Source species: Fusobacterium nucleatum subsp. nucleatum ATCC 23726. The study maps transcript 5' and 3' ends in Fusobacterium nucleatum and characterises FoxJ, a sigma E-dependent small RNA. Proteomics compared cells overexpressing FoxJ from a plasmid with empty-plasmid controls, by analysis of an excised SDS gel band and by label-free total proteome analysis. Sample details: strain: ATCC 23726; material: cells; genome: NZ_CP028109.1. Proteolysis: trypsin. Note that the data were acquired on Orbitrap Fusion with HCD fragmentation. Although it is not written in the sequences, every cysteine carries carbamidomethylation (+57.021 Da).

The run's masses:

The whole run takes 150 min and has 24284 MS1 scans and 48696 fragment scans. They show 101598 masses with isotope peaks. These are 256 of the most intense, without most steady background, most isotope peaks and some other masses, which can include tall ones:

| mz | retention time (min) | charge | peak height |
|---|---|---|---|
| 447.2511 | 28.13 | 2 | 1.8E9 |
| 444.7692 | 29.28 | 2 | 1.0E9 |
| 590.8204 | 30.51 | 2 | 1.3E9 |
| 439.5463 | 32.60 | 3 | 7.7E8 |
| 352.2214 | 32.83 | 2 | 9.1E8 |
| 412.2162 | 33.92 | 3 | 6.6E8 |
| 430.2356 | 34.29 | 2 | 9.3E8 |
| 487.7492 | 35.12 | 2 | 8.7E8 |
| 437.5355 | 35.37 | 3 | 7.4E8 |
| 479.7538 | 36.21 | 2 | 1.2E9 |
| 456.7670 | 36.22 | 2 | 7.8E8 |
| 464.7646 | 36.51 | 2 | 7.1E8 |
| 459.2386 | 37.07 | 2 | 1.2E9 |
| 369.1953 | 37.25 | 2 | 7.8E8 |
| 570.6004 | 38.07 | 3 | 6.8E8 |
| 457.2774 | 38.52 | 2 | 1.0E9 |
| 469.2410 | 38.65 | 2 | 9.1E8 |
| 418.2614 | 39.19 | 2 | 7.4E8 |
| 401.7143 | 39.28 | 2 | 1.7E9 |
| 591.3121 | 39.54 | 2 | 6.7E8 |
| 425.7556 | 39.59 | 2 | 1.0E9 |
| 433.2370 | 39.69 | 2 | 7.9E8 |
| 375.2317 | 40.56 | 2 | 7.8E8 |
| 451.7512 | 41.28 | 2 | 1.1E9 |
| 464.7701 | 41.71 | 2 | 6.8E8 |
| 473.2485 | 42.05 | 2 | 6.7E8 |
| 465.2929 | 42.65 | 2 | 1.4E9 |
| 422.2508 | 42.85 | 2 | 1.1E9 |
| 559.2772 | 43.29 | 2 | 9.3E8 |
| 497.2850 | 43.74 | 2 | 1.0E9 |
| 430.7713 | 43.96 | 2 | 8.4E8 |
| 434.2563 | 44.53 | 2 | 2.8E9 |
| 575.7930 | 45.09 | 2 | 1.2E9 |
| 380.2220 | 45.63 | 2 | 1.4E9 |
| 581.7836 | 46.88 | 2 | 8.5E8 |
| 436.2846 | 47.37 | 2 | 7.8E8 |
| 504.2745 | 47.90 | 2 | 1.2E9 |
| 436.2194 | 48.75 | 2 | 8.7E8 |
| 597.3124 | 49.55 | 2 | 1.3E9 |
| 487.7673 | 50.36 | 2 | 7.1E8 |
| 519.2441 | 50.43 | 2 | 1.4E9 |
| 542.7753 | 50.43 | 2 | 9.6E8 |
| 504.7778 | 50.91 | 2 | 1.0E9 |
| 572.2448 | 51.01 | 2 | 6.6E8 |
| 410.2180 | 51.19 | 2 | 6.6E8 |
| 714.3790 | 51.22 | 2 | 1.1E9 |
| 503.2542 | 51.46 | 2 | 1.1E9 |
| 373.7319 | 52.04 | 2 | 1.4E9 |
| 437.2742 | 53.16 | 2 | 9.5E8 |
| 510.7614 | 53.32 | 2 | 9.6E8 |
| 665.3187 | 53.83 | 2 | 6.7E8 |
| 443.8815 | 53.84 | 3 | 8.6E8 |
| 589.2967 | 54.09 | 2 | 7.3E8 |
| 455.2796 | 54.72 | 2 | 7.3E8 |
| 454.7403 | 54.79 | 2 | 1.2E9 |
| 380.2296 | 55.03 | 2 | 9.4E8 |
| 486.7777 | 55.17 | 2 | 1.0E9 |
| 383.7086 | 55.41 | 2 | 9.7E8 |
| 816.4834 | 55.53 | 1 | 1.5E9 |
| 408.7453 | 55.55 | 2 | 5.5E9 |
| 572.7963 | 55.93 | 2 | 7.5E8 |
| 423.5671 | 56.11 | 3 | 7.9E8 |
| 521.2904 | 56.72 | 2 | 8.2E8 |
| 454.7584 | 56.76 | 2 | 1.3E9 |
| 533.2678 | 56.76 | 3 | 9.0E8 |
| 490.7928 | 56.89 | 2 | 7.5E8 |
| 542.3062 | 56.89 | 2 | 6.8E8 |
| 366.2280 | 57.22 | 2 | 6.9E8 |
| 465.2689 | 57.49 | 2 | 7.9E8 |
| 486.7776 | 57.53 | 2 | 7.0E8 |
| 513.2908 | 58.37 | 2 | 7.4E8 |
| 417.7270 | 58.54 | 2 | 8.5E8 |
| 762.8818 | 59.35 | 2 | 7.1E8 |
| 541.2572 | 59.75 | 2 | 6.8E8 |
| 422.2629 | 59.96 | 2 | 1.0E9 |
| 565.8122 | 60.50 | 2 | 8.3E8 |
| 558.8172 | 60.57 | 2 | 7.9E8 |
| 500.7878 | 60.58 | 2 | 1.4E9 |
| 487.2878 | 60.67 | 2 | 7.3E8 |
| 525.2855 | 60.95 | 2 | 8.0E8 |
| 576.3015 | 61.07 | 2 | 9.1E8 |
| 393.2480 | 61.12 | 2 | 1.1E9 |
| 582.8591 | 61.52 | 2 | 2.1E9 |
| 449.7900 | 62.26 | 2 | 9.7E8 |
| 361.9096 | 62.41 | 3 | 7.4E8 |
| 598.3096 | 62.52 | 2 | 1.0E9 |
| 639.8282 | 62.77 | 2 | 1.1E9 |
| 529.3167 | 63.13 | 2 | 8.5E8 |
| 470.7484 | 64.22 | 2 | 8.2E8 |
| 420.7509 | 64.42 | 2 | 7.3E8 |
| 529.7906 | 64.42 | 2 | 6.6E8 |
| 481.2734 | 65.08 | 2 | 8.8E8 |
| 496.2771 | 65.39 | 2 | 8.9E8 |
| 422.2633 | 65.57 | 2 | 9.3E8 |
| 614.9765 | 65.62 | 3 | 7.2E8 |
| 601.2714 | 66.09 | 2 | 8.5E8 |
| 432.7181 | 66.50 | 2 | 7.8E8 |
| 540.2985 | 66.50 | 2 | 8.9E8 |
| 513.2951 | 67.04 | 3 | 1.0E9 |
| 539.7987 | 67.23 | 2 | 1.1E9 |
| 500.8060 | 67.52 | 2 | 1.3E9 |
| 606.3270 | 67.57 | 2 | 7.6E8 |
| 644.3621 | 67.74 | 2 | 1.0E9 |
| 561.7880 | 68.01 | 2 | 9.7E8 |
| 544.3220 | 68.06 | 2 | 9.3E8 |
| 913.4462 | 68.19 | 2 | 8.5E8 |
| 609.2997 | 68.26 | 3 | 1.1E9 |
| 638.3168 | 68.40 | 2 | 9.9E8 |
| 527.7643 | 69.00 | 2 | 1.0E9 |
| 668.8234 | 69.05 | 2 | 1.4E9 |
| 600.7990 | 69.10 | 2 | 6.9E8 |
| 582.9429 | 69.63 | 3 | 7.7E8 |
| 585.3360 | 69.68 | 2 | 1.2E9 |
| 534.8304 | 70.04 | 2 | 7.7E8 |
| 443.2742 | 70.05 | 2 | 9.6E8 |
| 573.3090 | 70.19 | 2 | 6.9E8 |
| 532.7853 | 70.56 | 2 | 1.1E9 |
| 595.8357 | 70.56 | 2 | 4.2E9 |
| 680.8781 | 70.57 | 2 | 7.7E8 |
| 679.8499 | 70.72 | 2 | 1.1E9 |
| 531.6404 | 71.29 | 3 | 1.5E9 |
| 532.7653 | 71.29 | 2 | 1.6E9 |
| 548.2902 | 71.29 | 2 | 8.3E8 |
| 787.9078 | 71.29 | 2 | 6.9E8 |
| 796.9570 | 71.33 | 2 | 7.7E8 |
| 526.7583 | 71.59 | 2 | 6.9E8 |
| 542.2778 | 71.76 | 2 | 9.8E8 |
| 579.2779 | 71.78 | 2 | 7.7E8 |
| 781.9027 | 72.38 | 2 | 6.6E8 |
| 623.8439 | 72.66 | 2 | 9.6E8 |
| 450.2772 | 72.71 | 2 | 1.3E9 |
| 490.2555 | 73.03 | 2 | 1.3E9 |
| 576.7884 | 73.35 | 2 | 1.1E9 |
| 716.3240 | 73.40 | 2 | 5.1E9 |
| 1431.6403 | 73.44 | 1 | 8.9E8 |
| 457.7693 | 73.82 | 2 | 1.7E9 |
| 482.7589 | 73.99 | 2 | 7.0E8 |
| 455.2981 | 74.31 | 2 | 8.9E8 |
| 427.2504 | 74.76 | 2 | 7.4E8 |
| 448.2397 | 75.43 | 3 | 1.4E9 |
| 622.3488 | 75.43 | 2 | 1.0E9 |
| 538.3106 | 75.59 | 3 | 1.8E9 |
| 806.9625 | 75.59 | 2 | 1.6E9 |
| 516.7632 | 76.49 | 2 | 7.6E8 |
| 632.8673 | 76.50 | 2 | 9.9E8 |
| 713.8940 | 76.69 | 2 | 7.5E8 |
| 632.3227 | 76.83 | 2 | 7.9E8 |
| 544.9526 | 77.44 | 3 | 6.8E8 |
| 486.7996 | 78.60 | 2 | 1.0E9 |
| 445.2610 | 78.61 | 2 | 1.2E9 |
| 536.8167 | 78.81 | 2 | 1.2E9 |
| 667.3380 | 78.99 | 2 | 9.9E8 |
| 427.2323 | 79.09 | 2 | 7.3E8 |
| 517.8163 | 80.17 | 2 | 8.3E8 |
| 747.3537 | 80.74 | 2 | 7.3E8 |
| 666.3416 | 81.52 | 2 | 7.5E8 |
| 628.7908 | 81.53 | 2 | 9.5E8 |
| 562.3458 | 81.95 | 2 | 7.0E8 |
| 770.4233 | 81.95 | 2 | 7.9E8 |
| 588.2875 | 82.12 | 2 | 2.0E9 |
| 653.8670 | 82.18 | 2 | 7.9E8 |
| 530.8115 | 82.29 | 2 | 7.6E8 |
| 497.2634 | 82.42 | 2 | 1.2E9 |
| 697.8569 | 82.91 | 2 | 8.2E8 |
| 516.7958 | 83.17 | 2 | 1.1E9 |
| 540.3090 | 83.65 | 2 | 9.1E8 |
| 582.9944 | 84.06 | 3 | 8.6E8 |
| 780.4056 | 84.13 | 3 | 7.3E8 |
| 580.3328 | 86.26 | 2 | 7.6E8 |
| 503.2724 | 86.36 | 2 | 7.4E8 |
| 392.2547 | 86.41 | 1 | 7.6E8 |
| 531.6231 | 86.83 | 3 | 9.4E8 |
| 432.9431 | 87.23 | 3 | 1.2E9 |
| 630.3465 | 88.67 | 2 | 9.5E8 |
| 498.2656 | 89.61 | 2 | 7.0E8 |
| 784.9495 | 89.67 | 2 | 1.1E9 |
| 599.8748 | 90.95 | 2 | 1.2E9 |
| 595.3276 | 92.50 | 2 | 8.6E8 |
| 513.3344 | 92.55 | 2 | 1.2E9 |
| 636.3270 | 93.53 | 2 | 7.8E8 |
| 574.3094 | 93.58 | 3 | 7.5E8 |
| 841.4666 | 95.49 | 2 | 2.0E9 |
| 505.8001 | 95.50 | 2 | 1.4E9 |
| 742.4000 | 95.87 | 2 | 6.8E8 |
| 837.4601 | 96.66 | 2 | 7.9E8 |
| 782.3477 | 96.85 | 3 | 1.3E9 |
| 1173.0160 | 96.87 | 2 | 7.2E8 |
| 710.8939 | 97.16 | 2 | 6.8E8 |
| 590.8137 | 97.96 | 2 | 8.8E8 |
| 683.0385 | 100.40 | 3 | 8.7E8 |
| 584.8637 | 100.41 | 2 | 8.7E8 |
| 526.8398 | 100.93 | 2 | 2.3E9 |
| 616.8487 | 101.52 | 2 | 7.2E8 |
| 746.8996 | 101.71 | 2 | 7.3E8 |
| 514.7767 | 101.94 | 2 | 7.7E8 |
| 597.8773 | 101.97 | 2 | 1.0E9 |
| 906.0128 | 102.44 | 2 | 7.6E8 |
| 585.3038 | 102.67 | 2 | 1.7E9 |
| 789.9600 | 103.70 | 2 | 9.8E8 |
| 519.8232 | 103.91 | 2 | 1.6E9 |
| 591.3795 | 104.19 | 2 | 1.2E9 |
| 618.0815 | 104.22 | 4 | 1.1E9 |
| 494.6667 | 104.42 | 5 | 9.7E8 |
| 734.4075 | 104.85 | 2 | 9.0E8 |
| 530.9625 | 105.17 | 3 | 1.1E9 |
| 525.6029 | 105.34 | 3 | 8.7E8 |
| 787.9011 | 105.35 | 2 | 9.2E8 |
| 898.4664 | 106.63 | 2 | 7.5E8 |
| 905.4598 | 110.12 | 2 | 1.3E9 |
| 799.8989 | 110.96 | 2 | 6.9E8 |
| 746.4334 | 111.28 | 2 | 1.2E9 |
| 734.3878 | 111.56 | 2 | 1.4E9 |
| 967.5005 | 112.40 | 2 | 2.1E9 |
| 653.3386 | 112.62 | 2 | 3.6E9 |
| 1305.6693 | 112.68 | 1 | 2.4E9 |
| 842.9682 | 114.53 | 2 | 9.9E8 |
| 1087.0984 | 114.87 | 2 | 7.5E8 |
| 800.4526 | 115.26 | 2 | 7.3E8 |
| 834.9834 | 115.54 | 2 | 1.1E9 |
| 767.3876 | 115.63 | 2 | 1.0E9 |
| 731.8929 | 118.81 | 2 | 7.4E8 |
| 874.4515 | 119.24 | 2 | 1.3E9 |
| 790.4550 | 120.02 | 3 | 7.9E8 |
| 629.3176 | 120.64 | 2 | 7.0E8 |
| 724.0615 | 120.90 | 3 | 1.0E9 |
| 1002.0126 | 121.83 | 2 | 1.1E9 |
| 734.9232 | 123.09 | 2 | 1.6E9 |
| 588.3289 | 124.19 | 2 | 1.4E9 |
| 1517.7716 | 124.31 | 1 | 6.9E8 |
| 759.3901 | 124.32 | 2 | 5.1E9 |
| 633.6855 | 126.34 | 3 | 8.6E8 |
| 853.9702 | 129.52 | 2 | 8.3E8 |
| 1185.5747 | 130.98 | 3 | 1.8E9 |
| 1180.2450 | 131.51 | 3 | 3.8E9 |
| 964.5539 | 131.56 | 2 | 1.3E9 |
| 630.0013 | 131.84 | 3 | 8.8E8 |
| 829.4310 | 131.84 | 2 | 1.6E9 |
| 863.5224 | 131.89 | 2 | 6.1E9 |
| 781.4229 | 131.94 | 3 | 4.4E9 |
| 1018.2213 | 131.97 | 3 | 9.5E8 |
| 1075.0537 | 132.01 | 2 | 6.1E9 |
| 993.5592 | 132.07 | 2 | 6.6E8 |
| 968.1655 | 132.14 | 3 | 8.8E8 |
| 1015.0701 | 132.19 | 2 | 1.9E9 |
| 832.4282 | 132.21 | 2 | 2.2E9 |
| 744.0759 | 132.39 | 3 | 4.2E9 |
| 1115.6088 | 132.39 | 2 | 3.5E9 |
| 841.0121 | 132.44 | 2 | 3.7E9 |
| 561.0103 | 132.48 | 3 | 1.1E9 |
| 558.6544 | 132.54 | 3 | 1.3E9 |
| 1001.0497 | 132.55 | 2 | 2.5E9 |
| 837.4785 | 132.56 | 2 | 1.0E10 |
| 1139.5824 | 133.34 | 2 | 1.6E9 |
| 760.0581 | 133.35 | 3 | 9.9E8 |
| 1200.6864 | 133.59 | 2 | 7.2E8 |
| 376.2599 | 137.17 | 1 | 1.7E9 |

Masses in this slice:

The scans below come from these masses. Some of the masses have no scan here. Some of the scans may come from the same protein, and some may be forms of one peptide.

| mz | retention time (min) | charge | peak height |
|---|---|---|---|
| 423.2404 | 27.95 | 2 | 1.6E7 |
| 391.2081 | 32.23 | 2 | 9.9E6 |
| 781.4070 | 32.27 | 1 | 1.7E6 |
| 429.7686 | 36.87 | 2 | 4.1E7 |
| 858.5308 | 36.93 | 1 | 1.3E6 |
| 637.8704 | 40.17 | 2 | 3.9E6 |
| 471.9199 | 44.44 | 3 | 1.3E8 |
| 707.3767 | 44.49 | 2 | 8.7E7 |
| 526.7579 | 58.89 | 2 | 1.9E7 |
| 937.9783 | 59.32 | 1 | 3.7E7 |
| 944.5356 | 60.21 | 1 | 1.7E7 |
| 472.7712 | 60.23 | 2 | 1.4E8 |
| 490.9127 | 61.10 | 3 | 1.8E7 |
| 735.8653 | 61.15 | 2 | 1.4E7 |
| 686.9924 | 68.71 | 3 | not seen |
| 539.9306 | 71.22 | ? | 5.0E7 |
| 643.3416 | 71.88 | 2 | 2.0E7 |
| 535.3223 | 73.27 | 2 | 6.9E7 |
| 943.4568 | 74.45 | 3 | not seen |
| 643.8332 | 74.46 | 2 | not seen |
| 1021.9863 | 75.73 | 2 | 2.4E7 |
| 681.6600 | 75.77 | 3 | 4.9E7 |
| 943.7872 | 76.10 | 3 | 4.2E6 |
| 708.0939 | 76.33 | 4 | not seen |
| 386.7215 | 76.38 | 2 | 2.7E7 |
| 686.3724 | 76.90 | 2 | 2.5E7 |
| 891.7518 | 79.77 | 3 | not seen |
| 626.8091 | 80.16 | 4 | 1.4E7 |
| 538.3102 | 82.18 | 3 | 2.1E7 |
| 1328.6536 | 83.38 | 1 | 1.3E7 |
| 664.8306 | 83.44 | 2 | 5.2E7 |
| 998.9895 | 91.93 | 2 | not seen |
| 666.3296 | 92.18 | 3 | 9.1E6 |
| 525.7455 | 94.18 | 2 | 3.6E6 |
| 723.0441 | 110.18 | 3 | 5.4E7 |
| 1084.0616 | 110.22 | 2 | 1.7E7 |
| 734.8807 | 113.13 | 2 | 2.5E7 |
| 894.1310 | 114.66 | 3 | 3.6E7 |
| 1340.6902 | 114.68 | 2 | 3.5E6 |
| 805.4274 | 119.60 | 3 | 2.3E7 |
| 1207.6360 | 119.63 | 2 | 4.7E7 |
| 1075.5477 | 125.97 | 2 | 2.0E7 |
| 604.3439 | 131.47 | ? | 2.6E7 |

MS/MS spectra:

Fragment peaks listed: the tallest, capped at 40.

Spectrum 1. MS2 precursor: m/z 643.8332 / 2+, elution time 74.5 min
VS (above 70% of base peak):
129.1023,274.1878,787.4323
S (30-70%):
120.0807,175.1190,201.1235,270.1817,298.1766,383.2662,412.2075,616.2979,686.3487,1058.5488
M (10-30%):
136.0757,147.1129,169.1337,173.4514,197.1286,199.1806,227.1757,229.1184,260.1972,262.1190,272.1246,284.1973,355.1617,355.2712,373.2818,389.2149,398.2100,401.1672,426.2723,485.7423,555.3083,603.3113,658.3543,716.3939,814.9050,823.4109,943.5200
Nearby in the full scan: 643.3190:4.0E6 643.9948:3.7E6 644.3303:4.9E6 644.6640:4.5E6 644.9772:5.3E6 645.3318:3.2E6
Fragment assignments:
y1 175.12
y2 274.19
y3 389.21
y5 603.31
y6 716.39
y7 787.43
y9 943.52
y10 1058.55
b2 229.12
b4 401.17
a2 201.12
int(N(deam)GV) 272.12
int(VAL) 284.20
int(VALV) 383.27
Rank 1: VEN(deam)GVALVDDVR
Probability correct: 99%

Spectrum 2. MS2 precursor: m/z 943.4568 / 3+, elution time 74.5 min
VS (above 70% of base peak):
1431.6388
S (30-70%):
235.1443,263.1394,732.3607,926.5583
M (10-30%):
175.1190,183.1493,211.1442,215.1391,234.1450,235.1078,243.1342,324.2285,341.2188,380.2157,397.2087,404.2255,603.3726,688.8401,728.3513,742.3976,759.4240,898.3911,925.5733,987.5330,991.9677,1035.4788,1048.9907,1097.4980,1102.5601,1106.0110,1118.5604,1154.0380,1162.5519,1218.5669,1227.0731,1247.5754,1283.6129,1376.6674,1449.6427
Fragment assignments:
y1 175.12
y6 759.42
y6++ 380.22
y8 987.53
y9 1102.56
y12++ 728.35
y17++ 991.97
y18++ 1048.99
y19++ 1106.01
y20++ 1162.55
y21++ 1227.07
y22++ 1283.61
b2 263.14
b18++ 1035.48
y6-NH3 742.40
y19-NH3++ 1097.50
y20-NH3++ 1154.04
y21-NH3++ 1218.57
a2 235.14
int(IE-CO) 215.14
int(IE) 243.13
Rank 1: YVIELNNGEQNVHTDDIDNLSNRR
Probability correct: 90%

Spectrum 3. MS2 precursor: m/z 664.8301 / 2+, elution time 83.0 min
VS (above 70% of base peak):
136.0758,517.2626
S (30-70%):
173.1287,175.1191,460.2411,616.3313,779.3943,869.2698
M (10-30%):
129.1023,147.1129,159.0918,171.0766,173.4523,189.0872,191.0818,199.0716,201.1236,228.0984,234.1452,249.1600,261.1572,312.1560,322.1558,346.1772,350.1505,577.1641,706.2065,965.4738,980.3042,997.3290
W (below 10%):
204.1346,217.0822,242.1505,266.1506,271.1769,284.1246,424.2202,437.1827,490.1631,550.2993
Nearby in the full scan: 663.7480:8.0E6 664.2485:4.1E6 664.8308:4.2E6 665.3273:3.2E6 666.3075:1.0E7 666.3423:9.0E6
Fragment assignments:
y1 147.11
y2 234.15
y4 460.24
y5 517.26
y6 616.33
y7 779.39
y8 965.47
b2 201.12
y1-H2O 129.10
b3-H2O 346.18
a2 173.13
int(ES-CO) 189.09
int(ES-H2O) 199.07
int(ES) 217.08
int(GPE) 284.12
int(YW-CO) 322.16
int(YW) 350.15
int(SYW) 437.18
imm Y 136.08
imm W 159.09
Rank 1: ISYWYVGPESK
Probability correct: 99%

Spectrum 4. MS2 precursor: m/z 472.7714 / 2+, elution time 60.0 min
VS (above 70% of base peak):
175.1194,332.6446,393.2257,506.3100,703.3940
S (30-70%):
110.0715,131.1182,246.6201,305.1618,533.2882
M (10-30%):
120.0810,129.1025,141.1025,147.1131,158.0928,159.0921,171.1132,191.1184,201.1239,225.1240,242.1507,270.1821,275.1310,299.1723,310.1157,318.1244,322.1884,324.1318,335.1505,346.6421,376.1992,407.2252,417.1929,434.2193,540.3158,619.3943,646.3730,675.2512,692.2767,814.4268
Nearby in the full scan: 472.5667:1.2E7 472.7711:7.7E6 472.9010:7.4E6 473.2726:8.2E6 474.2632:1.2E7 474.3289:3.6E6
Fragment assignments:
y1 175.12
y2 335.15
y3 434.22
y4 533.29
y5 646.37
y6 703.39
b2 242.15
b3 299.17
y1-NH3 158.09
y2-NH3 318.12
y3-NH3 417.19
y7-NH3 814.43
b2-NH3 225.12
int(GLV) 270.18
Rank 1: LQGLVVCR
Probability correct: 99%

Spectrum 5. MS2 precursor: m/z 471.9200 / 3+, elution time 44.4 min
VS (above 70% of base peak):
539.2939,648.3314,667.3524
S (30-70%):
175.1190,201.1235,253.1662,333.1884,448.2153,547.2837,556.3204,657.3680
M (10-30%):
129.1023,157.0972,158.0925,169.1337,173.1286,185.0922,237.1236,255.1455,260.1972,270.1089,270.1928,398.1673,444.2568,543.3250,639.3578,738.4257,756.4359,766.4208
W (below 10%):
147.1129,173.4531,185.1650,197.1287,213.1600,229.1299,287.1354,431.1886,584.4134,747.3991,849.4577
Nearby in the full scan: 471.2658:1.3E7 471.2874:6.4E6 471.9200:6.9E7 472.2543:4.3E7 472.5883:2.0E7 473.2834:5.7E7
Fragment assignments:
y1 175.12
y3 333.19
y4 448.22
y5 547.28
y6 648.33
y7 747.40
b2 270.19
b5 539.29
b6 667.35
b7 766.42
y1-NH3 158.09
y2-NH3 229.13
y4-NH3 431.19
b2-NH3 253.17
b8-H2O 849.46
a6 639.36
a7 738.43
int(VT-CO) 173.13
int(VT) 201.12
int(PGD) 270.11
int(PGDQ) 398.17
Rank 1: LRPGDQVTVDSAR
Probability correct: 99%
Looks chimeric with: SPVNVTAPR (2+), giving b2 185.09, y4 444.26, y5 543.33, y6 657.37, y7 756.44

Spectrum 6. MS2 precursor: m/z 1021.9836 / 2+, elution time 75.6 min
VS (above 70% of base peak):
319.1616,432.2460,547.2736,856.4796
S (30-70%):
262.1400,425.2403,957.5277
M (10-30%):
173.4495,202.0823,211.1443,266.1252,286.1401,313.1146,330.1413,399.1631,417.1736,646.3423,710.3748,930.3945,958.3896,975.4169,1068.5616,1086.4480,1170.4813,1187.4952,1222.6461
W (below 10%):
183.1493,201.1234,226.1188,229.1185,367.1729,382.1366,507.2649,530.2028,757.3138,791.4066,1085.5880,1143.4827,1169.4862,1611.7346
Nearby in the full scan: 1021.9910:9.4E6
Fragment assignments:
y2 262.14
y3 319.16
y4 432.25
y5 547.27
y6 646.34
y8 856.48
y9 957.53
y10 1085.59
y11 1222.65
b2 202.08
b3 330.14
b4 417.17
b8 958.39
b9 1086.45
b10 1187.50
b14 1611.73
y10-NH3 1068.56
b3-NH3 313.11
b4-H2O 399.16
b5-H2O 530.20
b10-H2O 1169.49
a8 930.39
int(PL-CO) 183.15
int(DL-CO) 201.12
int(PL) 211.14
int(DL) 229.12
int(HQ) 266.13
int(DLG) 286.14
int(HQT) 367.17
int(PLVD) 425.24
Rank 1: SNQSMCLHQTPLVDLGDK
Probability correct: 99%

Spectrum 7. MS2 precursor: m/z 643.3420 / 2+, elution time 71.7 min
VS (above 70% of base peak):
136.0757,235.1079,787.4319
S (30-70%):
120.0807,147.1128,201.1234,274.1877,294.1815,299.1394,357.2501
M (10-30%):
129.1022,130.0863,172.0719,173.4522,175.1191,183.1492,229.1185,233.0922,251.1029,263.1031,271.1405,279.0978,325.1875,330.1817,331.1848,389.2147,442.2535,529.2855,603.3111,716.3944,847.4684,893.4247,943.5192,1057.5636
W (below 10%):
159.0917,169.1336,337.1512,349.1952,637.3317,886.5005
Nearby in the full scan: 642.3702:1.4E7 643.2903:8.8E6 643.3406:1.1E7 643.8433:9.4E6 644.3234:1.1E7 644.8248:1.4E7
Against scan 1, the neutral mass is about 0.98 Da lighter. Shared peaks include that scan's b2, y1, y2, y3, y5, y6, y7 and y9. Moved by the same mass: that scan's y10 to 1057.56.
Fragment assignments:
y1 175.12
y2 274.19
y3 389.21
y5 603.31
y6 716.39
y7 787.43
y8 886.50
y9 943.52
y10 1057.56
y10++ 529.29
b2 229.12
a2 201.12
int(NGV) 271.14
Rank 1: VENGVALVDDVR
Probability correct: 99%

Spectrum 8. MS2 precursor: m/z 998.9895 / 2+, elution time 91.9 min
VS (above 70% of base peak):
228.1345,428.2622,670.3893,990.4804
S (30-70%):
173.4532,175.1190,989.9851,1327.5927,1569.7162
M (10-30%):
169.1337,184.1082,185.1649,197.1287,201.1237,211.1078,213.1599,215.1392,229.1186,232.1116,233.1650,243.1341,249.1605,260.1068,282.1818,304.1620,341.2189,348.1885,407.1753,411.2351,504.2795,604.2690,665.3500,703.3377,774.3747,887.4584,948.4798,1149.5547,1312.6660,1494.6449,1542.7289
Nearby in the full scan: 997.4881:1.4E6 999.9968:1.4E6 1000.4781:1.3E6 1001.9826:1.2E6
Fragment assignments:
y1 175.12
y4 428.26
y6 670.39
y8 948.48
y11++ 665.35
b2 260.11
b3 407.18
b10 1327.59
b12 1569.72
y4-NH3 411.24
y11-NH3 1312.67
a2 232.11
parent-H2O++ 989.99
parent-NH3++ 990.48
int(PV-CO) 169.13
int(PV) 197.13
int(DL-CO) 201.12
int(LE-CO) 215.14
int(DL) 229.12
int(LE) 243.13
Rank 1: QMFFNPQRYDLEPVGR
Probability correct: 90%

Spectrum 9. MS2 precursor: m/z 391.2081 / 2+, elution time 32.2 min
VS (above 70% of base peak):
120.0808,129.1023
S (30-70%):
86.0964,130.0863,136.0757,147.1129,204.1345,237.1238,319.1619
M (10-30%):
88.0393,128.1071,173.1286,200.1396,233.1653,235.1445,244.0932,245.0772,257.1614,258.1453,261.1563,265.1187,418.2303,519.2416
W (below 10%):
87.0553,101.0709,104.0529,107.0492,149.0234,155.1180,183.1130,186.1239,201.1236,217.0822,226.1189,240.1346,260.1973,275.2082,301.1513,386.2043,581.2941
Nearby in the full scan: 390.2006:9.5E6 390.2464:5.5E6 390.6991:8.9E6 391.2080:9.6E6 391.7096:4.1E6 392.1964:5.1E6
Fragment assignments:
y1 147.11
y2 204.13
y3 319.16
y4 418.23
y5 581.29
b2 201.12
y1-H2O 129.10
y1-NH3 130.09
y2-H2O 186.12
y3-H2O 301.15
b2-H2O 183.11
a2 173.13
imm D 88.04
imm Y 136.08
Rank 1: VTYVDGK
Probability correct: 95%

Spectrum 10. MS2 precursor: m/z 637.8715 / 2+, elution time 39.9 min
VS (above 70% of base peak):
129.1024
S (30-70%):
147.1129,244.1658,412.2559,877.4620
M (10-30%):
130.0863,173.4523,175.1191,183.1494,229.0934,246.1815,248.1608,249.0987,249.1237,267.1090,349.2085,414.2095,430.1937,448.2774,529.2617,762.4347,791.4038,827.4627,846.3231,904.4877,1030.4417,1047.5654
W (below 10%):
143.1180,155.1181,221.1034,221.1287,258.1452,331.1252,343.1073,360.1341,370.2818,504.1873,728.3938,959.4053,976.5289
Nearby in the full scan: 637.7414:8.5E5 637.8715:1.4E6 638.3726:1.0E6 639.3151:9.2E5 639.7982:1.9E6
Fragment assignments:
y1 147.11
y2 248.16
y3 349.21
y4 448.28
y8 762.43
y9 877.46
y10 976.53
y11 1047.57
b8 728.39
b9 827.46
y1-H2O 129.10
y1-NH3 130.09
int(DSGA) 331.13
Rank 1: KVAVDSGAVVTTK
Probability correct: 99%

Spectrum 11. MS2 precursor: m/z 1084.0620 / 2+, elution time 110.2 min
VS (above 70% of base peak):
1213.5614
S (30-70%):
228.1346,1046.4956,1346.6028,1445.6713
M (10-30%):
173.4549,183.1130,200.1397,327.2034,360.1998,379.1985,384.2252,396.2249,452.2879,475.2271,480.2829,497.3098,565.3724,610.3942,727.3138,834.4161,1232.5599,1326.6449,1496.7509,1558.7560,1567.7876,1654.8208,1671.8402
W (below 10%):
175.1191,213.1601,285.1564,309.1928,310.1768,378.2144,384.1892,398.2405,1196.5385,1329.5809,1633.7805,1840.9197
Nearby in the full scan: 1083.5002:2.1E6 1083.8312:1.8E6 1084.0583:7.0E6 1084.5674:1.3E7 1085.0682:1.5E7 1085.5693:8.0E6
Fragment assignments:
y1 175.12
y3 360.20
y4 475.23
y6 727.31
y10 1213.56
y11 1326.64
y13 1496.75
y14 1567.79
y15 1654.82
y17 1840.92
b2 228.13
b3 327.20
y10-NH3 1196.54
b3-H2O 309.19
b3-NH3 310.18
b4-H2O 396.22
a2 200.14
Rank 1: QVVSVSAGLIPFLEHDDANR
Probability correct: 99%
Looks chimeric with: LGLNVLLVNGEPDQMTEIGR (2+), giving b4 398.24, b5 497.31, b6 610.39, y7 834.42, y9 1046.50, y11 1232.56, y12 1346.60, y13 1445.67, y14 1558.76, y15 1671.84

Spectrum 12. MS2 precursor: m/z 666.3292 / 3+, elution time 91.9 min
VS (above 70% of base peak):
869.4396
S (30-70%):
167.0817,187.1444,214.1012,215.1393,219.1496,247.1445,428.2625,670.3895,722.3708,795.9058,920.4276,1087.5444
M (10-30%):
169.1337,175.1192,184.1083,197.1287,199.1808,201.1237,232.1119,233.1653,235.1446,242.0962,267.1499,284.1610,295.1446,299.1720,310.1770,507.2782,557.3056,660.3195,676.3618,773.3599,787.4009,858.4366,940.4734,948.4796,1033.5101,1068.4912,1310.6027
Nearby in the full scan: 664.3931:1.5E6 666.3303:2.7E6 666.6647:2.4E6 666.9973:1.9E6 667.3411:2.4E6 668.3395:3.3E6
The same neutral mass as scan 8, in a different charge state and at about the same time. Recurring here: that scan's y1, y4, y6 and y8.
Fragment assignments:
y1 175.12
y4 428.26
y5 557.31
y6 670.39
y8 948.48
y12++ 722.37
y13++ 795.91
y14++ 869.44
y9-NH3 1087.54
b2-H2O 242.10
a2 232.11
parent-H2O+++ 660.32
int(PV-CO) 169.13
int(PV) 197.13
int(FF-CO) 267.15
int(FF) 295.14
Rank 1: QMFFNPQRYDLEPVGR
Probability correct: 99%

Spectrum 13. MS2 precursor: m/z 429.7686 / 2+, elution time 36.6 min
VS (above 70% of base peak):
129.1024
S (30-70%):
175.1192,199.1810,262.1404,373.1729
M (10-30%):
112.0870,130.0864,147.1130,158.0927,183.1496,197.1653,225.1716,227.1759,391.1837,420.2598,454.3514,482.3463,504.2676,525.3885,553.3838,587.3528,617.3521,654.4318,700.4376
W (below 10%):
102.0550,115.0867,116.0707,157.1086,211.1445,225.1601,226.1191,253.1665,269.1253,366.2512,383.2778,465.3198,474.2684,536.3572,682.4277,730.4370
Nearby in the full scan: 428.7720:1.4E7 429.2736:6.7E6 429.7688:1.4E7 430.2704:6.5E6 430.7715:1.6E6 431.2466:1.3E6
Fragment assignments:
y1 147.11
y2 262.14
y3 391.18
y4 504.27
y5 617.35
y6 730.44
y1-H2O 129.10
y1-NH3 130.09
y3-H2O 373.17
b2-NH3 225.16
imm E 102.06
Rank 1: KIIIEDK
Probability correct: 99%
Looks chimeric with: RILVAER (2+), giving y1 175.12, b3 383.28, y4 474.27, b4 482.35, b5 553.38, y5 587.35, b6 682.43, y6 700.44

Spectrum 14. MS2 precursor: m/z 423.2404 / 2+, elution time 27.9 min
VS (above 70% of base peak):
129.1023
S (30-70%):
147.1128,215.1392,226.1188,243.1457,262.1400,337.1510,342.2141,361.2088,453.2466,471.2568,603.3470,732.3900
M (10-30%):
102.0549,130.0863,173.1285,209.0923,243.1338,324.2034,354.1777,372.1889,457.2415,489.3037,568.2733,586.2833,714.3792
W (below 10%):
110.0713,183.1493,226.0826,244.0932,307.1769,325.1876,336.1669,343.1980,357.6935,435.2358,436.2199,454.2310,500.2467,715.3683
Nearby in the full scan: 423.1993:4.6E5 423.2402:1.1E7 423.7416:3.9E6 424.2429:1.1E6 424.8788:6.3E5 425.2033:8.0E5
Fragment assignments:
y1 147.11
y2 262.14
y3 361.21
y4 489.30
y5 603.35
y6 732.39
b2 243.13
y1-H2O 129.10
y1-NH3 130.09
y3-H2O 343.20
y6-H2O 714.38
y6-NH3 715.37
y6-H2O++ 357.69
a2 215.14
int(EN-H2O) 226.08
int(NK) 243.15
int(EN) 244.09
int(NKV) 342.21
int(ENK-H2O) 354.18
int(ENK) 372.19
int(NKVD) 457.24
int(ENKV) 471.26
imm E 102.05
Rank 1: IENKVDK
Probability correct: 99%

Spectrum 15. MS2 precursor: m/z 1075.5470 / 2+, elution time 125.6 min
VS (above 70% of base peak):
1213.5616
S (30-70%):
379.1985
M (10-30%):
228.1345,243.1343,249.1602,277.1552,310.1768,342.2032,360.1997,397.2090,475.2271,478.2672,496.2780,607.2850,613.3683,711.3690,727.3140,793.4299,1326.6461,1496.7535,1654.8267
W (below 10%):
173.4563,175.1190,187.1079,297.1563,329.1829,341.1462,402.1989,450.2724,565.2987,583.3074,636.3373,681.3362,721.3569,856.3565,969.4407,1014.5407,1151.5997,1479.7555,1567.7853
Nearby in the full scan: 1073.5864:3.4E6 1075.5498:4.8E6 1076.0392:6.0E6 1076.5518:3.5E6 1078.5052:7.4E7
Against scan 11, this peptide measures about 17.03 Da lighter. The peaks in common include that scan's y3, y4, y6, y10, y11, y13, y14 and y15. Shifted by that mass: scan 11's b3 to 310.18.
Fragment assignments:
y1 175.12
y3 360.20
y4 475.23
y6 727.31
y7 856.36
y8 969.44
y10 1213.56
y10++ 607.29
y11 1326.65
y13 1496.75
y14 1567.79
y15 1654.83
b3 310.18
b4 397.21
b5 496.28
b6 583.31
b8 711.37
b4-H2O 379.20
b5-H2O 478.27
b6-H2O 565.30
b7-H2O 636.34
int(VS) 187.11
int(LE) 243.13
int(SAGL) 329.18
Rank 1: (pyro)-QVVSVSAGLIPFLEHDDANR
Probability correct: 99%

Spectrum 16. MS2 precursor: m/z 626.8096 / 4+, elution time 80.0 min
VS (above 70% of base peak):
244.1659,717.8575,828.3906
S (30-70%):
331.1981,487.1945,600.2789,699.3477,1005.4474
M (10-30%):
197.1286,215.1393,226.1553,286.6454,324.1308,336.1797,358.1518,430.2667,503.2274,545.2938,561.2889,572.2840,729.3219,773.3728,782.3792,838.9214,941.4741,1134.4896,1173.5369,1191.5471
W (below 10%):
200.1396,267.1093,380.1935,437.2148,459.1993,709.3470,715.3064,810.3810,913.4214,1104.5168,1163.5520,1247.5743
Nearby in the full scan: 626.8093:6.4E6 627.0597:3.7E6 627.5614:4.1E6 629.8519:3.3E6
Fragment assignments:
y2 244.17
y3 331.20
y4 430.27
y5 545.29
y12++ 717.86
y13++ 782.38
y14++ 838.92
b3 358.15
b4 487.19
b5 600.28
b6 699.35
b7 828.39
b8 941.47
y2-H2O 226.16
y12-NH3++ 709.35
y13-H2O++ 773.37
b7-H2O 810.38
a4 459.20
a5 572.28
int(HE) 267.11
int(GHE) 324.13
int(HEI) 380.19
int(GHEI) 437.21
Rank 1: YGHEIVEIEPERVNYMDVSPK
Probability correct: 99%

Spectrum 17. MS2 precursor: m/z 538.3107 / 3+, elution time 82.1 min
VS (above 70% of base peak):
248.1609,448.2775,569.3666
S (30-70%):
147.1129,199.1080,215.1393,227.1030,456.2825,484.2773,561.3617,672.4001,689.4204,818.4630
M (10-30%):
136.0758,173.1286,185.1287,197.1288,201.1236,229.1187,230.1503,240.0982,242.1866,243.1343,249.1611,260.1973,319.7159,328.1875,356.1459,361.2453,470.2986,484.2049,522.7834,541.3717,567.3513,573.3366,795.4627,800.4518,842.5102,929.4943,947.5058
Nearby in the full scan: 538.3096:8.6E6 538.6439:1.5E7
Fragment assignments:
y1 147.11
y2 248.16
y3 361.25
y4 448.28
y5 561.36
y6 689.42
y7 818.46
y8 947.51
y9++ 522.78
b2 242.19
b4 470.30
b5 569.37
b7 795.46
y2-H2O 230.15
y6-NH3 672.40
y7-H2O 800.45
y8-H2O 929.49
a5 541.37
int(IS-CO) 173.13
int(VP) 197.13
int(PE-CO) 199.11
int(IS) 201.12
int(LT) 215.14
int(PE) 227.10
int(LD) 229.12
int(LDV) 328.19
int(PEE) 356.15
int(KLDV) 456.28
int(PEEQ) 484.20
Rank 1: LKLDVPEEQISLTK
Probability correct: 99%

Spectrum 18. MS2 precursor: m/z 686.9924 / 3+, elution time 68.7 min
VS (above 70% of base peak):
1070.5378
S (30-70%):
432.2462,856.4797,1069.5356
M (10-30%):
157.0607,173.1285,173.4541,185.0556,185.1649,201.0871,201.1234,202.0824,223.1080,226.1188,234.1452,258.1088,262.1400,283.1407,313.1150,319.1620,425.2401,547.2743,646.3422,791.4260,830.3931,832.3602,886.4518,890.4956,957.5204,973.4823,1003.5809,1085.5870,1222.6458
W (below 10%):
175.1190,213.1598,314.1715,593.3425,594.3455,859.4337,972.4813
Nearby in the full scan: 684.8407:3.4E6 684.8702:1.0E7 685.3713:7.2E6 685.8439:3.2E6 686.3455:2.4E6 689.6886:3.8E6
Relative to scan 6, this peptide measures about 16.00 Da heavier. The peaks in common include that scan's y3, y4, y5, y6, y8, y9, y10 and y11.
Fragment assignments:
y2 262.14
y3 319.16
y4 432.25
y5 547.27
y6 646.34
y8 856.48
y9 957.52
y10 1085.59
y11 1222.65
b2 202.08
b2-NH3 185.06
b3-NH3 313.12
int(PLVD) 425.24
Rank 1: SNQSM(ox)CLHQTPLVDLGDK
Probability correct: 99%

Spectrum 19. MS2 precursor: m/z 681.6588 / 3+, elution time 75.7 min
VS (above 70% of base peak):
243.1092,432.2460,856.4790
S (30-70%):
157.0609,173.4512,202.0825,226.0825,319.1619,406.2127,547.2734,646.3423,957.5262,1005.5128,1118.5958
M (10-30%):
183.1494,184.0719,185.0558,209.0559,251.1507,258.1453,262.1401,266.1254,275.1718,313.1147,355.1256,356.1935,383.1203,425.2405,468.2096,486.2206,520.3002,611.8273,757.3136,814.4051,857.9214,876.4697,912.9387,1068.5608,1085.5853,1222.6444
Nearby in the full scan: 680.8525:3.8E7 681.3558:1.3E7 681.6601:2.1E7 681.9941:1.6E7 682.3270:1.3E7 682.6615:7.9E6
Same neutral mass as scan 6, in a different charge state and at about the same time. Recurring here: that scan's y3, y4, y5, y6, y8, y9, y10 and y11.
Fragment assignments:
y2 262.14
y3 319.16
y4 432.25
y5 547.27
y6 646.34
y8 856.48
y9 957.53
y10 1085.59
y11 1222.64
y11++ 611.83
b2 202.08
y10-NH3 1068.56
y16-NH3++ 912.94
b2-H2O 184.07
b2-NH3 185.06
b3-NH3 313.11
int(NQ) 243.11
int(LH) 251.15
int(HQ) 266.13
int(PLVD) 425.24
Rank 1: SNQSMCLHQTPLVDLGDK
Probability correct: 99%

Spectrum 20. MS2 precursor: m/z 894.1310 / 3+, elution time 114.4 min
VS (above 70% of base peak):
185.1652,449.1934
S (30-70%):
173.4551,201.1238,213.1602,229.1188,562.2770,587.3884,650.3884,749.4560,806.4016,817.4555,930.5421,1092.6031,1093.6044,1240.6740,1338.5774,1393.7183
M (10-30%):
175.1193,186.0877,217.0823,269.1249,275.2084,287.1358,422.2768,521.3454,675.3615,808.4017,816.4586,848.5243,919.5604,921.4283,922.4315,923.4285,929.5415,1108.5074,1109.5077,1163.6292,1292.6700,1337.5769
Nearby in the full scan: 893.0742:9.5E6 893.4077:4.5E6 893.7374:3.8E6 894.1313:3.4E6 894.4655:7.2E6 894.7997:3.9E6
Fragment assignments:
y2 275.21
y3 422.28
y4 521.35
y5 650.39
y6 749.46
y7 848.52
y8 919.56
y10 1163.63
y11 1292.67
y12 1393.72
b2 213.16
a2 185.17
int(ANT-H2O) 269.12
int(ANT) 287.14
Rank 1: LVANTLMNDTTLTEDEAVVEVFKK
Probability correct: 90%
Looks chimeric with: DLTDTFYLNDSIVLR (2+), giving y1 175.12, b2 229.12, y5 587.39, y7 816.46, y8 929.54, y9 1092.60

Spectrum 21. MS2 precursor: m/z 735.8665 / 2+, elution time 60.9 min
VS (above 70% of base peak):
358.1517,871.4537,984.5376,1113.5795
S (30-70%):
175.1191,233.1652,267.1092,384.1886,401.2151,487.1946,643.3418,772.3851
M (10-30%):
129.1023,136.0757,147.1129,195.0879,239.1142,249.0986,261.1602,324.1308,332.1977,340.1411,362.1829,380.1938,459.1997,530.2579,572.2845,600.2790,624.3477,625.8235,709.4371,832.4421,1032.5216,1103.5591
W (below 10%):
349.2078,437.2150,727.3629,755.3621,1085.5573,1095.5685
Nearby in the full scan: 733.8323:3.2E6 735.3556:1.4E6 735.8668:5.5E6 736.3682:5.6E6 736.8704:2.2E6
Compared with scan 16, this peptide measures about 1033.49 Da lighter. Shared peaks include scan 16's b3, b4 and b5.
Fragment assignments:
y1 175.12
y3 401.22
y4 530.26
y5 643.34
y6 772.39
y7 871.45
y8 984.54
y9 1113.58
y10++ 625.82
b3 358.15
b4 487.19
b5 600.28
y3-NH3 384.19
y6-NH3 755.36
y9-H2O 1095.57
b3-H2O 340.14
a4 459.20
a5 572.28
int(GH) 195.09
int(HE-CO) 239.11
int(HE-H2O) 249.10
int(HE) 267.11
int(GHE) 324.13
int(HEI-H2O) 362.18
int(HEI) 380.19
int(GHEI) 437.22
imm Y 136.08
Rank 1: YGHEIVEIEPER
Probability correct: 99%

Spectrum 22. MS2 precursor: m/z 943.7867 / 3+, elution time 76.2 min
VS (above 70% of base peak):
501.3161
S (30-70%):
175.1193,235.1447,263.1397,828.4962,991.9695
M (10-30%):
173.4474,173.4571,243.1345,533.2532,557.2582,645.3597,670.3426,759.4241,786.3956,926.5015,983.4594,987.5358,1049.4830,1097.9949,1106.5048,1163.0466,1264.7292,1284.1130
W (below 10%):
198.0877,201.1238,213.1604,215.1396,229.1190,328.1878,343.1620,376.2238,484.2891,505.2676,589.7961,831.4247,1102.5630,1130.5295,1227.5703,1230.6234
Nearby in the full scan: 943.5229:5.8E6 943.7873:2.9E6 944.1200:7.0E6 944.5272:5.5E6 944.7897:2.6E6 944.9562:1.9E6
Compared with scan 2, the neutral mass is about 0.99 Da heavier. Shared peaks include that scan's b2, y1, y6, y8, y9 and y17++. Moved by the same mass, divided by the ion's charge: scan 2's y18++ to 1049.48, y19++ to 1106.50, y20++ to 1163.05, y21++ to 1227.57, y22++ to 1284.11.
Fragment assignments:
y1 175.12
y6 759.42
y8 987.54
y9 1102.56
y17++ 991.97
y18++ 1049.48
y19++ 1106.50
y20++ 1163.05
y21++ 1227.57
y22++ 1284.11
b2 263.14
b3 376.22
b4 505.27
y17-NH3++ 983.46
y19-NH3++ 1097.99
a2 235.14
int(LS) 201.12
int(VI) 213.16
int(IE-CO) 215.14
int(DI) 229.12
int(IE) 243.13
int(LNN(deam)) 343.16
Rank 1: YVIELNN(deam)GEQNVHTDDIDNLSNRR
Probability correct: 90%

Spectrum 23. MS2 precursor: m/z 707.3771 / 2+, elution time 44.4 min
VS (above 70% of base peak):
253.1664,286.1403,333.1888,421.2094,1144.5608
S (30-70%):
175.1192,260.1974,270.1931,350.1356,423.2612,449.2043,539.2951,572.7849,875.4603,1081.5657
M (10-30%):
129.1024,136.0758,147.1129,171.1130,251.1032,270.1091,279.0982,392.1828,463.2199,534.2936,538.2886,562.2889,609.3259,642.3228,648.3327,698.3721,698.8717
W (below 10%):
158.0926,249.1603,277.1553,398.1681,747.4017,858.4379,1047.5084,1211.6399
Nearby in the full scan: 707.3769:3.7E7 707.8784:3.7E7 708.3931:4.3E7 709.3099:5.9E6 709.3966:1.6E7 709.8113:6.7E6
Same neutral mass as scan 5, at another charge and at about the same time. The peaks in common include that scan's b2, b5, y1, y3, y6 and y7.
Fragment assignments:
y1 175.12
y3 333.19
y6 648.33
y7 747.40
y8 875.46
y10 1047.51
y11 1144.56
y11++ 572.78
b2 270.19
b5 539.30
b10 1081.57
y1-NH3 158.09
y8-NH3 858.44
y12-NH3++ 642.32
b2-NH3 253.17
parent-H2O++ 698.37
int(PGD) 270.11
int(PGDQ) 398.17
parent-H2O++ iso1 698.87
Rank 1: LRPGDQVTVDSAR
Probability correct: 99%

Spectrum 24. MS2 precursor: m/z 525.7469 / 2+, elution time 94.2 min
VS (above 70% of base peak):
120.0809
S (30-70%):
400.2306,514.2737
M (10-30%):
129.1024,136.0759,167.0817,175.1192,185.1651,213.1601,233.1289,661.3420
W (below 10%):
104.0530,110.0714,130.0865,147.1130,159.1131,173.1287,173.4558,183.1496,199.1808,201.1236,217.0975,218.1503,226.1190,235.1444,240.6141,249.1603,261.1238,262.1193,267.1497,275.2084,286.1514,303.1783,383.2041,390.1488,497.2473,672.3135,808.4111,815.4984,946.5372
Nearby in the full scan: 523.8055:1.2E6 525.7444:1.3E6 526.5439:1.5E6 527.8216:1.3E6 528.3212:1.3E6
Fragment assignments:
y1 175.12
y2 303.18
y3 400.23
y4 514.27
y5 661.34
y6 808.41
b3 390.15
y2-NH3 286.15
y3-NH3 383.20
y4-NH3 497.25
int(PQ) 226.12
int(FN) 262.12
imm M 104.05
imm F 120.08
Rank 1: (pyro)-QMFFNPQR
Probability correct: 99%

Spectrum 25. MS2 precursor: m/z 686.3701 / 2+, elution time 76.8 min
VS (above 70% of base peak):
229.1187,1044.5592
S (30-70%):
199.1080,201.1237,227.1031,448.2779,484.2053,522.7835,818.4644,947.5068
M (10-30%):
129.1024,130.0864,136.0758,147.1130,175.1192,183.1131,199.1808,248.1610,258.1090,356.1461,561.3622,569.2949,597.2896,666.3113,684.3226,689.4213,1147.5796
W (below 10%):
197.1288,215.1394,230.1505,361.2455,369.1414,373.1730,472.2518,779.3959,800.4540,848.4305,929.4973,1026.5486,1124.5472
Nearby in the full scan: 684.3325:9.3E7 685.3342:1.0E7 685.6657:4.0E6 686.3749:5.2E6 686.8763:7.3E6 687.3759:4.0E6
Against scan 17, this peptide measures about 241.18 Da lighter. Recurring here: scan 17's y2, y3, y4, y5, y6, y7, y8 and y9++. Moved by the same mass: scan 17's b4 to 229.12 (b2 here).
Fragment assignments:
y1 147.11
y2 248.16
y3 361.25
y4 448.28
y5 561.36
y6 689.42
y7 818.46
y8 947.51
y9 1044.56
y9++ 522.78
b2 229.12
y1-H2O 129.10
y1-NH3 130.09
y2-H2O 230.15
y7-H2O 800.45
y8-H2O 929.50
y9-H2O 1026.55
a2 201.12
int(VP) 197.13
int(PE-CO) 199.11
int(LT) 215.14
int(PE) 227.10
int(EQ) 258.11
int(PEE) 356.15
int(PEEQ) 484.21
int(PEEQI) 597.29
int(PEEQIS) 684.32
Rank 1: LDVPEEQISLTK
Probability correct: 99%

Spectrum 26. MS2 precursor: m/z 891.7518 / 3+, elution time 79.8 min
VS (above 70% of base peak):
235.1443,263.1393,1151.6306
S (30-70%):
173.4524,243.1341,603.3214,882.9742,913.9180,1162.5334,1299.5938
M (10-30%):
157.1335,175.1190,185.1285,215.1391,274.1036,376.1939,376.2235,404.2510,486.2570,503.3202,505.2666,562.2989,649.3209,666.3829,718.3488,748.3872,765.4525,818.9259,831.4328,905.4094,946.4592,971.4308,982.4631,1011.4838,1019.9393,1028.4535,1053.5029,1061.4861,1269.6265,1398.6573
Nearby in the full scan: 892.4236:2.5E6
Compared with scan 22, this peptide measures about 156.10 Da lighter. Shared peaks include that scan's b2, b3, b4 and y1. Shifted by that mass, divided by the ion's charge: scan 22's y6 to 603.32 (y5 here), y8 to 831.43 (y7 here), y9 to 946.46 (y8 here), y17++ to 913.92 (y16++ here), y18++ to 971.43 (y17++ here).
Fragment assignments:
y1 175.12
y3 376.19
y5 603.32
y6 718.35
y7 831.43
y8 946.46
y9 1061.49
y10 1162.53
y11 1299.59
y12 1398.66
y16++ 913.92
y17++ 971.43
y18++ 1028.45
b2 263.14
b3 376.22
b4 505.27
y16-NH3++ 905.41
y18-NH3++ 1019.94
a2 235.14
int(IE-CO) 215.14
int(IE) 243.13
Rank 1: YVIELNN(deam)GEQNVHTDDIDNLSNR
Probability correct: 98%

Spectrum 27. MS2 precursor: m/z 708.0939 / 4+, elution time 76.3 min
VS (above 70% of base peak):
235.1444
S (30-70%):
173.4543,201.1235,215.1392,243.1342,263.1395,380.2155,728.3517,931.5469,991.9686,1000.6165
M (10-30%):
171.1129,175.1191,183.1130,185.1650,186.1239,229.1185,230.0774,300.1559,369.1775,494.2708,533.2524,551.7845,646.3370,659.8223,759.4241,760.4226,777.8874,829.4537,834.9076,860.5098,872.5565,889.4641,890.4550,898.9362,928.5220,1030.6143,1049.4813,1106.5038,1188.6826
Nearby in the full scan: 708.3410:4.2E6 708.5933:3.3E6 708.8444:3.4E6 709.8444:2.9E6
Same neutral mass as scan 22, in a different charge state and at about the same time. The peaks in common include that scan's b2, y1, y6, y17++, y18++ and y19++.
Fragment assignments:
y1 175.12
y6 759.42
y6++ 380.22
y8++ 494.27
y9++ 551.78
y11++ 659.82
y12++ 728.35
y13++ 777.89
y14++ 834.91
y15++ 898.94
y17++ 991.97
y18++ 1049.48
y19++ 1106.50
b2 263.14
a2 235.14
int(LS-H2O) 183.11
int(LS) 201.12
int(IE-CO) 215.14
int(DI) 229.12
int(NN(deam)) 230.08
int(IE) 243.13
Rank 1: YVIELNN(deam)GEQNVHTDDIDNLSNRR
Probability correct: 95%

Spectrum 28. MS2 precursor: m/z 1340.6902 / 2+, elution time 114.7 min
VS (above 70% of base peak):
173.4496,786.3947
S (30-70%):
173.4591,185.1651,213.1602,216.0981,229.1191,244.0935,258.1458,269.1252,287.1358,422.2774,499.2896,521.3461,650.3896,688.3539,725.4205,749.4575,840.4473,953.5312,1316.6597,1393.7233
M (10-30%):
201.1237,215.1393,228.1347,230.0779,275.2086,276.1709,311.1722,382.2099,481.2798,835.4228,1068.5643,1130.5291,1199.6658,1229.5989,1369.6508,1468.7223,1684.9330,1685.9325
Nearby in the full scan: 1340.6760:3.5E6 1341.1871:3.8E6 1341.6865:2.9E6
The same neutral mass as scan 20, in a different charge state and at about the same time. Recurring here: scan 20's b2, y2, y3, y4, y5, y6 and y12.
Fragment assignments:
y2 275.21
y3 422.28
y4 521.35
y5 650.39
y6 749.46
y12 1393.72
b2 213.16
b5 499.29
y12-H2O++ 688.35
b5-H2O 481.28
a2 185.17
int(ANT-H2O) 269.13
int(ANT) 287.14
Rank 1: LVANTLMNDTTLTEDEAVVEVFKK
Probability correct: 90%

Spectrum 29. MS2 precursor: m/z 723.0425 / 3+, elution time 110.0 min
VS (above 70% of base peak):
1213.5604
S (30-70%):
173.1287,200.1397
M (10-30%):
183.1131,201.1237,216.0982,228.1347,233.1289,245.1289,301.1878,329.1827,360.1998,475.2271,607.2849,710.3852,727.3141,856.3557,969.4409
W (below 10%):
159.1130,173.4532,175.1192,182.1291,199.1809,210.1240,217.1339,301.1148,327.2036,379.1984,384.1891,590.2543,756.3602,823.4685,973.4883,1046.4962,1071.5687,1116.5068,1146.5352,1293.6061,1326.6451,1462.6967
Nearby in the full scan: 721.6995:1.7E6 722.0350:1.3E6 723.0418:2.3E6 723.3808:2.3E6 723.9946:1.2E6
Same neutral mass as scan 11, in a different charge state and at about the same time. Recurring here: scan 11's b2, b3, y1, y3, y4, y6, y10 and y11.
Fragment assignments:
y1 175.12
y3 360.20
y4 475.23
y5 590.25
y6 727.31
y7 856.36
y8 969.44
y9 1116.51
y10 1213.56
y10++ 607.28
y11 1326.65
b2 228.13
b3 327.20
b2-H2O 210.12
b8-H2O 710.39
b9-H2O 823.47
a2 200.14
int(SAG) 216.10
int(PF-CO) 217.13
int(PF) 245.13
int(DAN) 301.11
int(SAGL) 329.18
Rank 1: QVVSVSAGLIPFLEHDDANR
Probability correct: 99%

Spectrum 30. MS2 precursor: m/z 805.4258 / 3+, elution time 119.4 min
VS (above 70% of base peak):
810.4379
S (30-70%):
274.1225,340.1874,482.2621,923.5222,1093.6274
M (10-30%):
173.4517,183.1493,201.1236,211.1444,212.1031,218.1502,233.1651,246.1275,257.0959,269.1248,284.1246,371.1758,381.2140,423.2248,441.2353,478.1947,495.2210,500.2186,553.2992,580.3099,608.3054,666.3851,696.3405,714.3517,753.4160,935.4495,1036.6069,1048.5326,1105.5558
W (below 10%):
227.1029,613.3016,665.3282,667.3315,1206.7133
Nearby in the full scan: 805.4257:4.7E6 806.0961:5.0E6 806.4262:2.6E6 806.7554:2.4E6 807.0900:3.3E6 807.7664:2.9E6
Fragment assignments:
y2 218.15
y3 381.21
y4 482.26
y5 553.30
y6 666.39
y7 753.42
y8 810.44
y9 923.52
y10 1036.61
y11 1093.63
y12 1206.71
b2 274.12
b3 371.18
b5 613.30
b6 714.35
y2-NH3 201.12
b6-H2O 696.34
a2 246.13
int(PI-CO) 183.15
int(PI) 211.14
int(PN) 212.10
int(PE) 227.10
int(GPN) 269.12
int(PEG) 284.12
int(PIE) 340.19
int(PIET) 441.24
int(PEGPN) 495.22
int(CPIE) 500.22
int(PEGPNI) 608.31
int(PIETPE) 667.33
Rank 1: ICPIETPEGPNIGLIGSLATYAK
Probability correct: 99%

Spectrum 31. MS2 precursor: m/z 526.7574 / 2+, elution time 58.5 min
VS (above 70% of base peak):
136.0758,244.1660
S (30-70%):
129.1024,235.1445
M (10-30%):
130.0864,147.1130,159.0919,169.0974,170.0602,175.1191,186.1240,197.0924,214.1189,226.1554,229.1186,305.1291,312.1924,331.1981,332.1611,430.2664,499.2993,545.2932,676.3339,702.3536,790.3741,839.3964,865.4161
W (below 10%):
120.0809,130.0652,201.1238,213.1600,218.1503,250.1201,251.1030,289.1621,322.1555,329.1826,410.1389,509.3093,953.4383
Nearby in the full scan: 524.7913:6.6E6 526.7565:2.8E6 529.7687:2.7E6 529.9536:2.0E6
Relative to scan 16, this peptide measures about 1451.71 Da lighter. Recurring here: that scan's y2, y3, y4 and y5.
Fragment assignments:
y1 147.11
y2 244.17
y3 331.20
y4 430.27
y5 545.29
y6 676.33
y7 839.40
y8 953.44
b2 214.12
y1-H2O 129.10
y1-NH3 130.09
y2-H2O 226.16
b2-NH3 197.09
a2 186.12
int(YMD) 410.14
imm Y 136.08
Rank 1: VNYMDVSPK
Probability correct: 99%

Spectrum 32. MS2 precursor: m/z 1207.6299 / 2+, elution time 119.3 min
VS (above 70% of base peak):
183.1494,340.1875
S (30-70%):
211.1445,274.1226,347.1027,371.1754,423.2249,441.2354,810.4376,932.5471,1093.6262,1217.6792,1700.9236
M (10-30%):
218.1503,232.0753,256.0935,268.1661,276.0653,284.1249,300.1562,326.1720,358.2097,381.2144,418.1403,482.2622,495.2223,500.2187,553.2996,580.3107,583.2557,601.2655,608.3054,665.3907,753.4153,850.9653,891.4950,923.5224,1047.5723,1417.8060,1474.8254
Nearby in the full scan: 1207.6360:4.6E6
The same neutral mass as scan 30, at another charge and at about the same time. The peaks in common include scan 30's y2, y3, y4, y5, y7, y8, y9 and y11.
Fragment assignments:
y2 218.15
y3 381.21
y4 482.26
y5 553.30
y7 753.42
y8 810.44
y9 923.52
y11 1093.63
y14 1417.81
y15 1474.83
y17 1700.92
y17++ 850.97
b2 274.12
b3 371.18
int(PEG) 284.12
int(PIE) 340.19
int(PIET) 441.24
int(PEGPN) 495.22
int(CPIE) 500.22
int(PEGPNI) 608.31
Rank 1: ICPIETPEGPNIGLIGSLATYAK
Probability correct: 90%

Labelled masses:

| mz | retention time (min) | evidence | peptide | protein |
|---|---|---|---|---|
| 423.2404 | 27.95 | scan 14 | IENKVDK | rpoB |
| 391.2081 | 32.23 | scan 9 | VTYVDGK | rpoB |
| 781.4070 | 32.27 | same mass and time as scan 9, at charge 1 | VTYVDGK | rpoB |
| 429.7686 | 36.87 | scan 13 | KIIIEDK | rpoB |
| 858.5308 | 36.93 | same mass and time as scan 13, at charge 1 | KIIIEDK | rpoB |
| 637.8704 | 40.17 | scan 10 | KVAVDSGAVVTTK | rpoB |
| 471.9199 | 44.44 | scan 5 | LRPGDQVTVDSAR | rpoB |
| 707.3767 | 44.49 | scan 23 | LRPGDQVTVDSAR | rpoB |
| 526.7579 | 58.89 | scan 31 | VNYMDVSPK | rpoB |
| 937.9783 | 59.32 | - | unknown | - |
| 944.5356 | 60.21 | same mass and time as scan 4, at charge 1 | LQGLVVCR | rpoB |
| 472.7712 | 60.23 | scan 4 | LQGLVVCR | rpoB |
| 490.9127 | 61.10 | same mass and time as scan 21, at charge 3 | YGHEIVEIEPER | rpoB |
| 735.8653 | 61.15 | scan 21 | YGHEIVEIEPER | rpoB |
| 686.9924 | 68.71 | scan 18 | SNQSM(ox)CLHQTPLVDLGDK | rpoB |
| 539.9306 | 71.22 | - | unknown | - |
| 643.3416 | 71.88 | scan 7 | VENGVALVDDVR | rpoB |
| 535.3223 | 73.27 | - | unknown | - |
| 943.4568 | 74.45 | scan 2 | YVIELNNGEQNVHTDDIDNLSNRR | rpoB |
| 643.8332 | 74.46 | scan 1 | VEN(deam)GVALVDDVR | rpoB |
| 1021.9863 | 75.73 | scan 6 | SNQSMCLHQTPLVDLGDK | rpoB |
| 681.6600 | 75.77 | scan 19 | SNQSMCLHQTPLVDLGDK | rpoB |
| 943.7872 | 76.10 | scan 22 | YVIELNN(deam)GEQNVHTDDIDNLSNRR | rpoB |
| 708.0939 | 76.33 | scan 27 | YVIELNN(deam)GEQNVHTDDIDNLSNRR | rpoB |
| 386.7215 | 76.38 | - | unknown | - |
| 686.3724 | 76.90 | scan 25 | LDVPEEQISLTK | rpoB |
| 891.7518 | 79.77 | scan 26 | YVIELNN(deam)GEQNVHTDDIDNLSNR | rpoB |
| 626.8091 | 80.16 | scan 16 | YGHEIVEIEPERVNYMDVSPK | rpoB |
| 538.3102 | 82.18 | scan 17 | LKLDVPEEQISLTK | rpoB |
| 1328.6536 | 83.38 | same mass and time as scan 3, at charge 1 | ISYWYVGPESK | rpoB |
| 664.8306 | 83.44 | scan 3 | ISYWYVGPESK | rpoB |
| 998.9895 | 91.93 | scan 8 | QMFFNPQRYDLEPVGR | rpoB |
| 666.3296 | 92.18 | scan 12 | QMFFNPQRYDLEPVGR | rpoB |
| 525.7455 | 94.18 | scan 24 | (pyro)-QMFFNPQR | rpoB |
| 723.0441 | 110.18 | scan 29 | QVVSVSAGLIPFLEHDDANR | rpoB |
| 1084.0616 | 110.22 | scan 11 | QVVSVSAGLIPFLEHDDANR | rpoB |
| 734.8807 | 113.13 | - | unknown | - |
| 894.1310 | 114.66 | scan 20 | LVANTLMNDTTLTEDEAVVEVFKK | rpoB |
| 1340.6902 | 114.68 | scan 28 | LVANTLMNDTTLTEDEAVVEVFKK | rpoB |
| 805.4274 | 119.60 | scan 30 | ICPIETPEGPNIGLIGSLATYAK | rpoB |
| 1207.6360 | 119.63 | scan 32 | ICPIETPEGPNIGLIGSLATYAK | rpoB |
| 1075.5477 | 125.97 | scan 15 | (pyro)-QVVSVSAGLIPFLEHDDANR | rpoB |
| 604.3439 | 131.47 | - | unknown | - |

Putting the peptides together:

- Scans 1, 2, 3, 4, 5, 6, 7, 8, 9, 10, 11, 12, 13, 14, 15, 16, 17, 18, 19, 20, 21, 22, 23, 24, 25, 26, 27, 28, 29, 30, 31 and 32: 21 peptides of DNA-directed RNA polymerase subunit beta (rpoB, Q8RHI6). These scans cover residues 284-338, 343-358, 365-378, 387-410, 516-538, 552-563, 588-636, 665-677, 682-695 and 710-727 of its 1184 residues.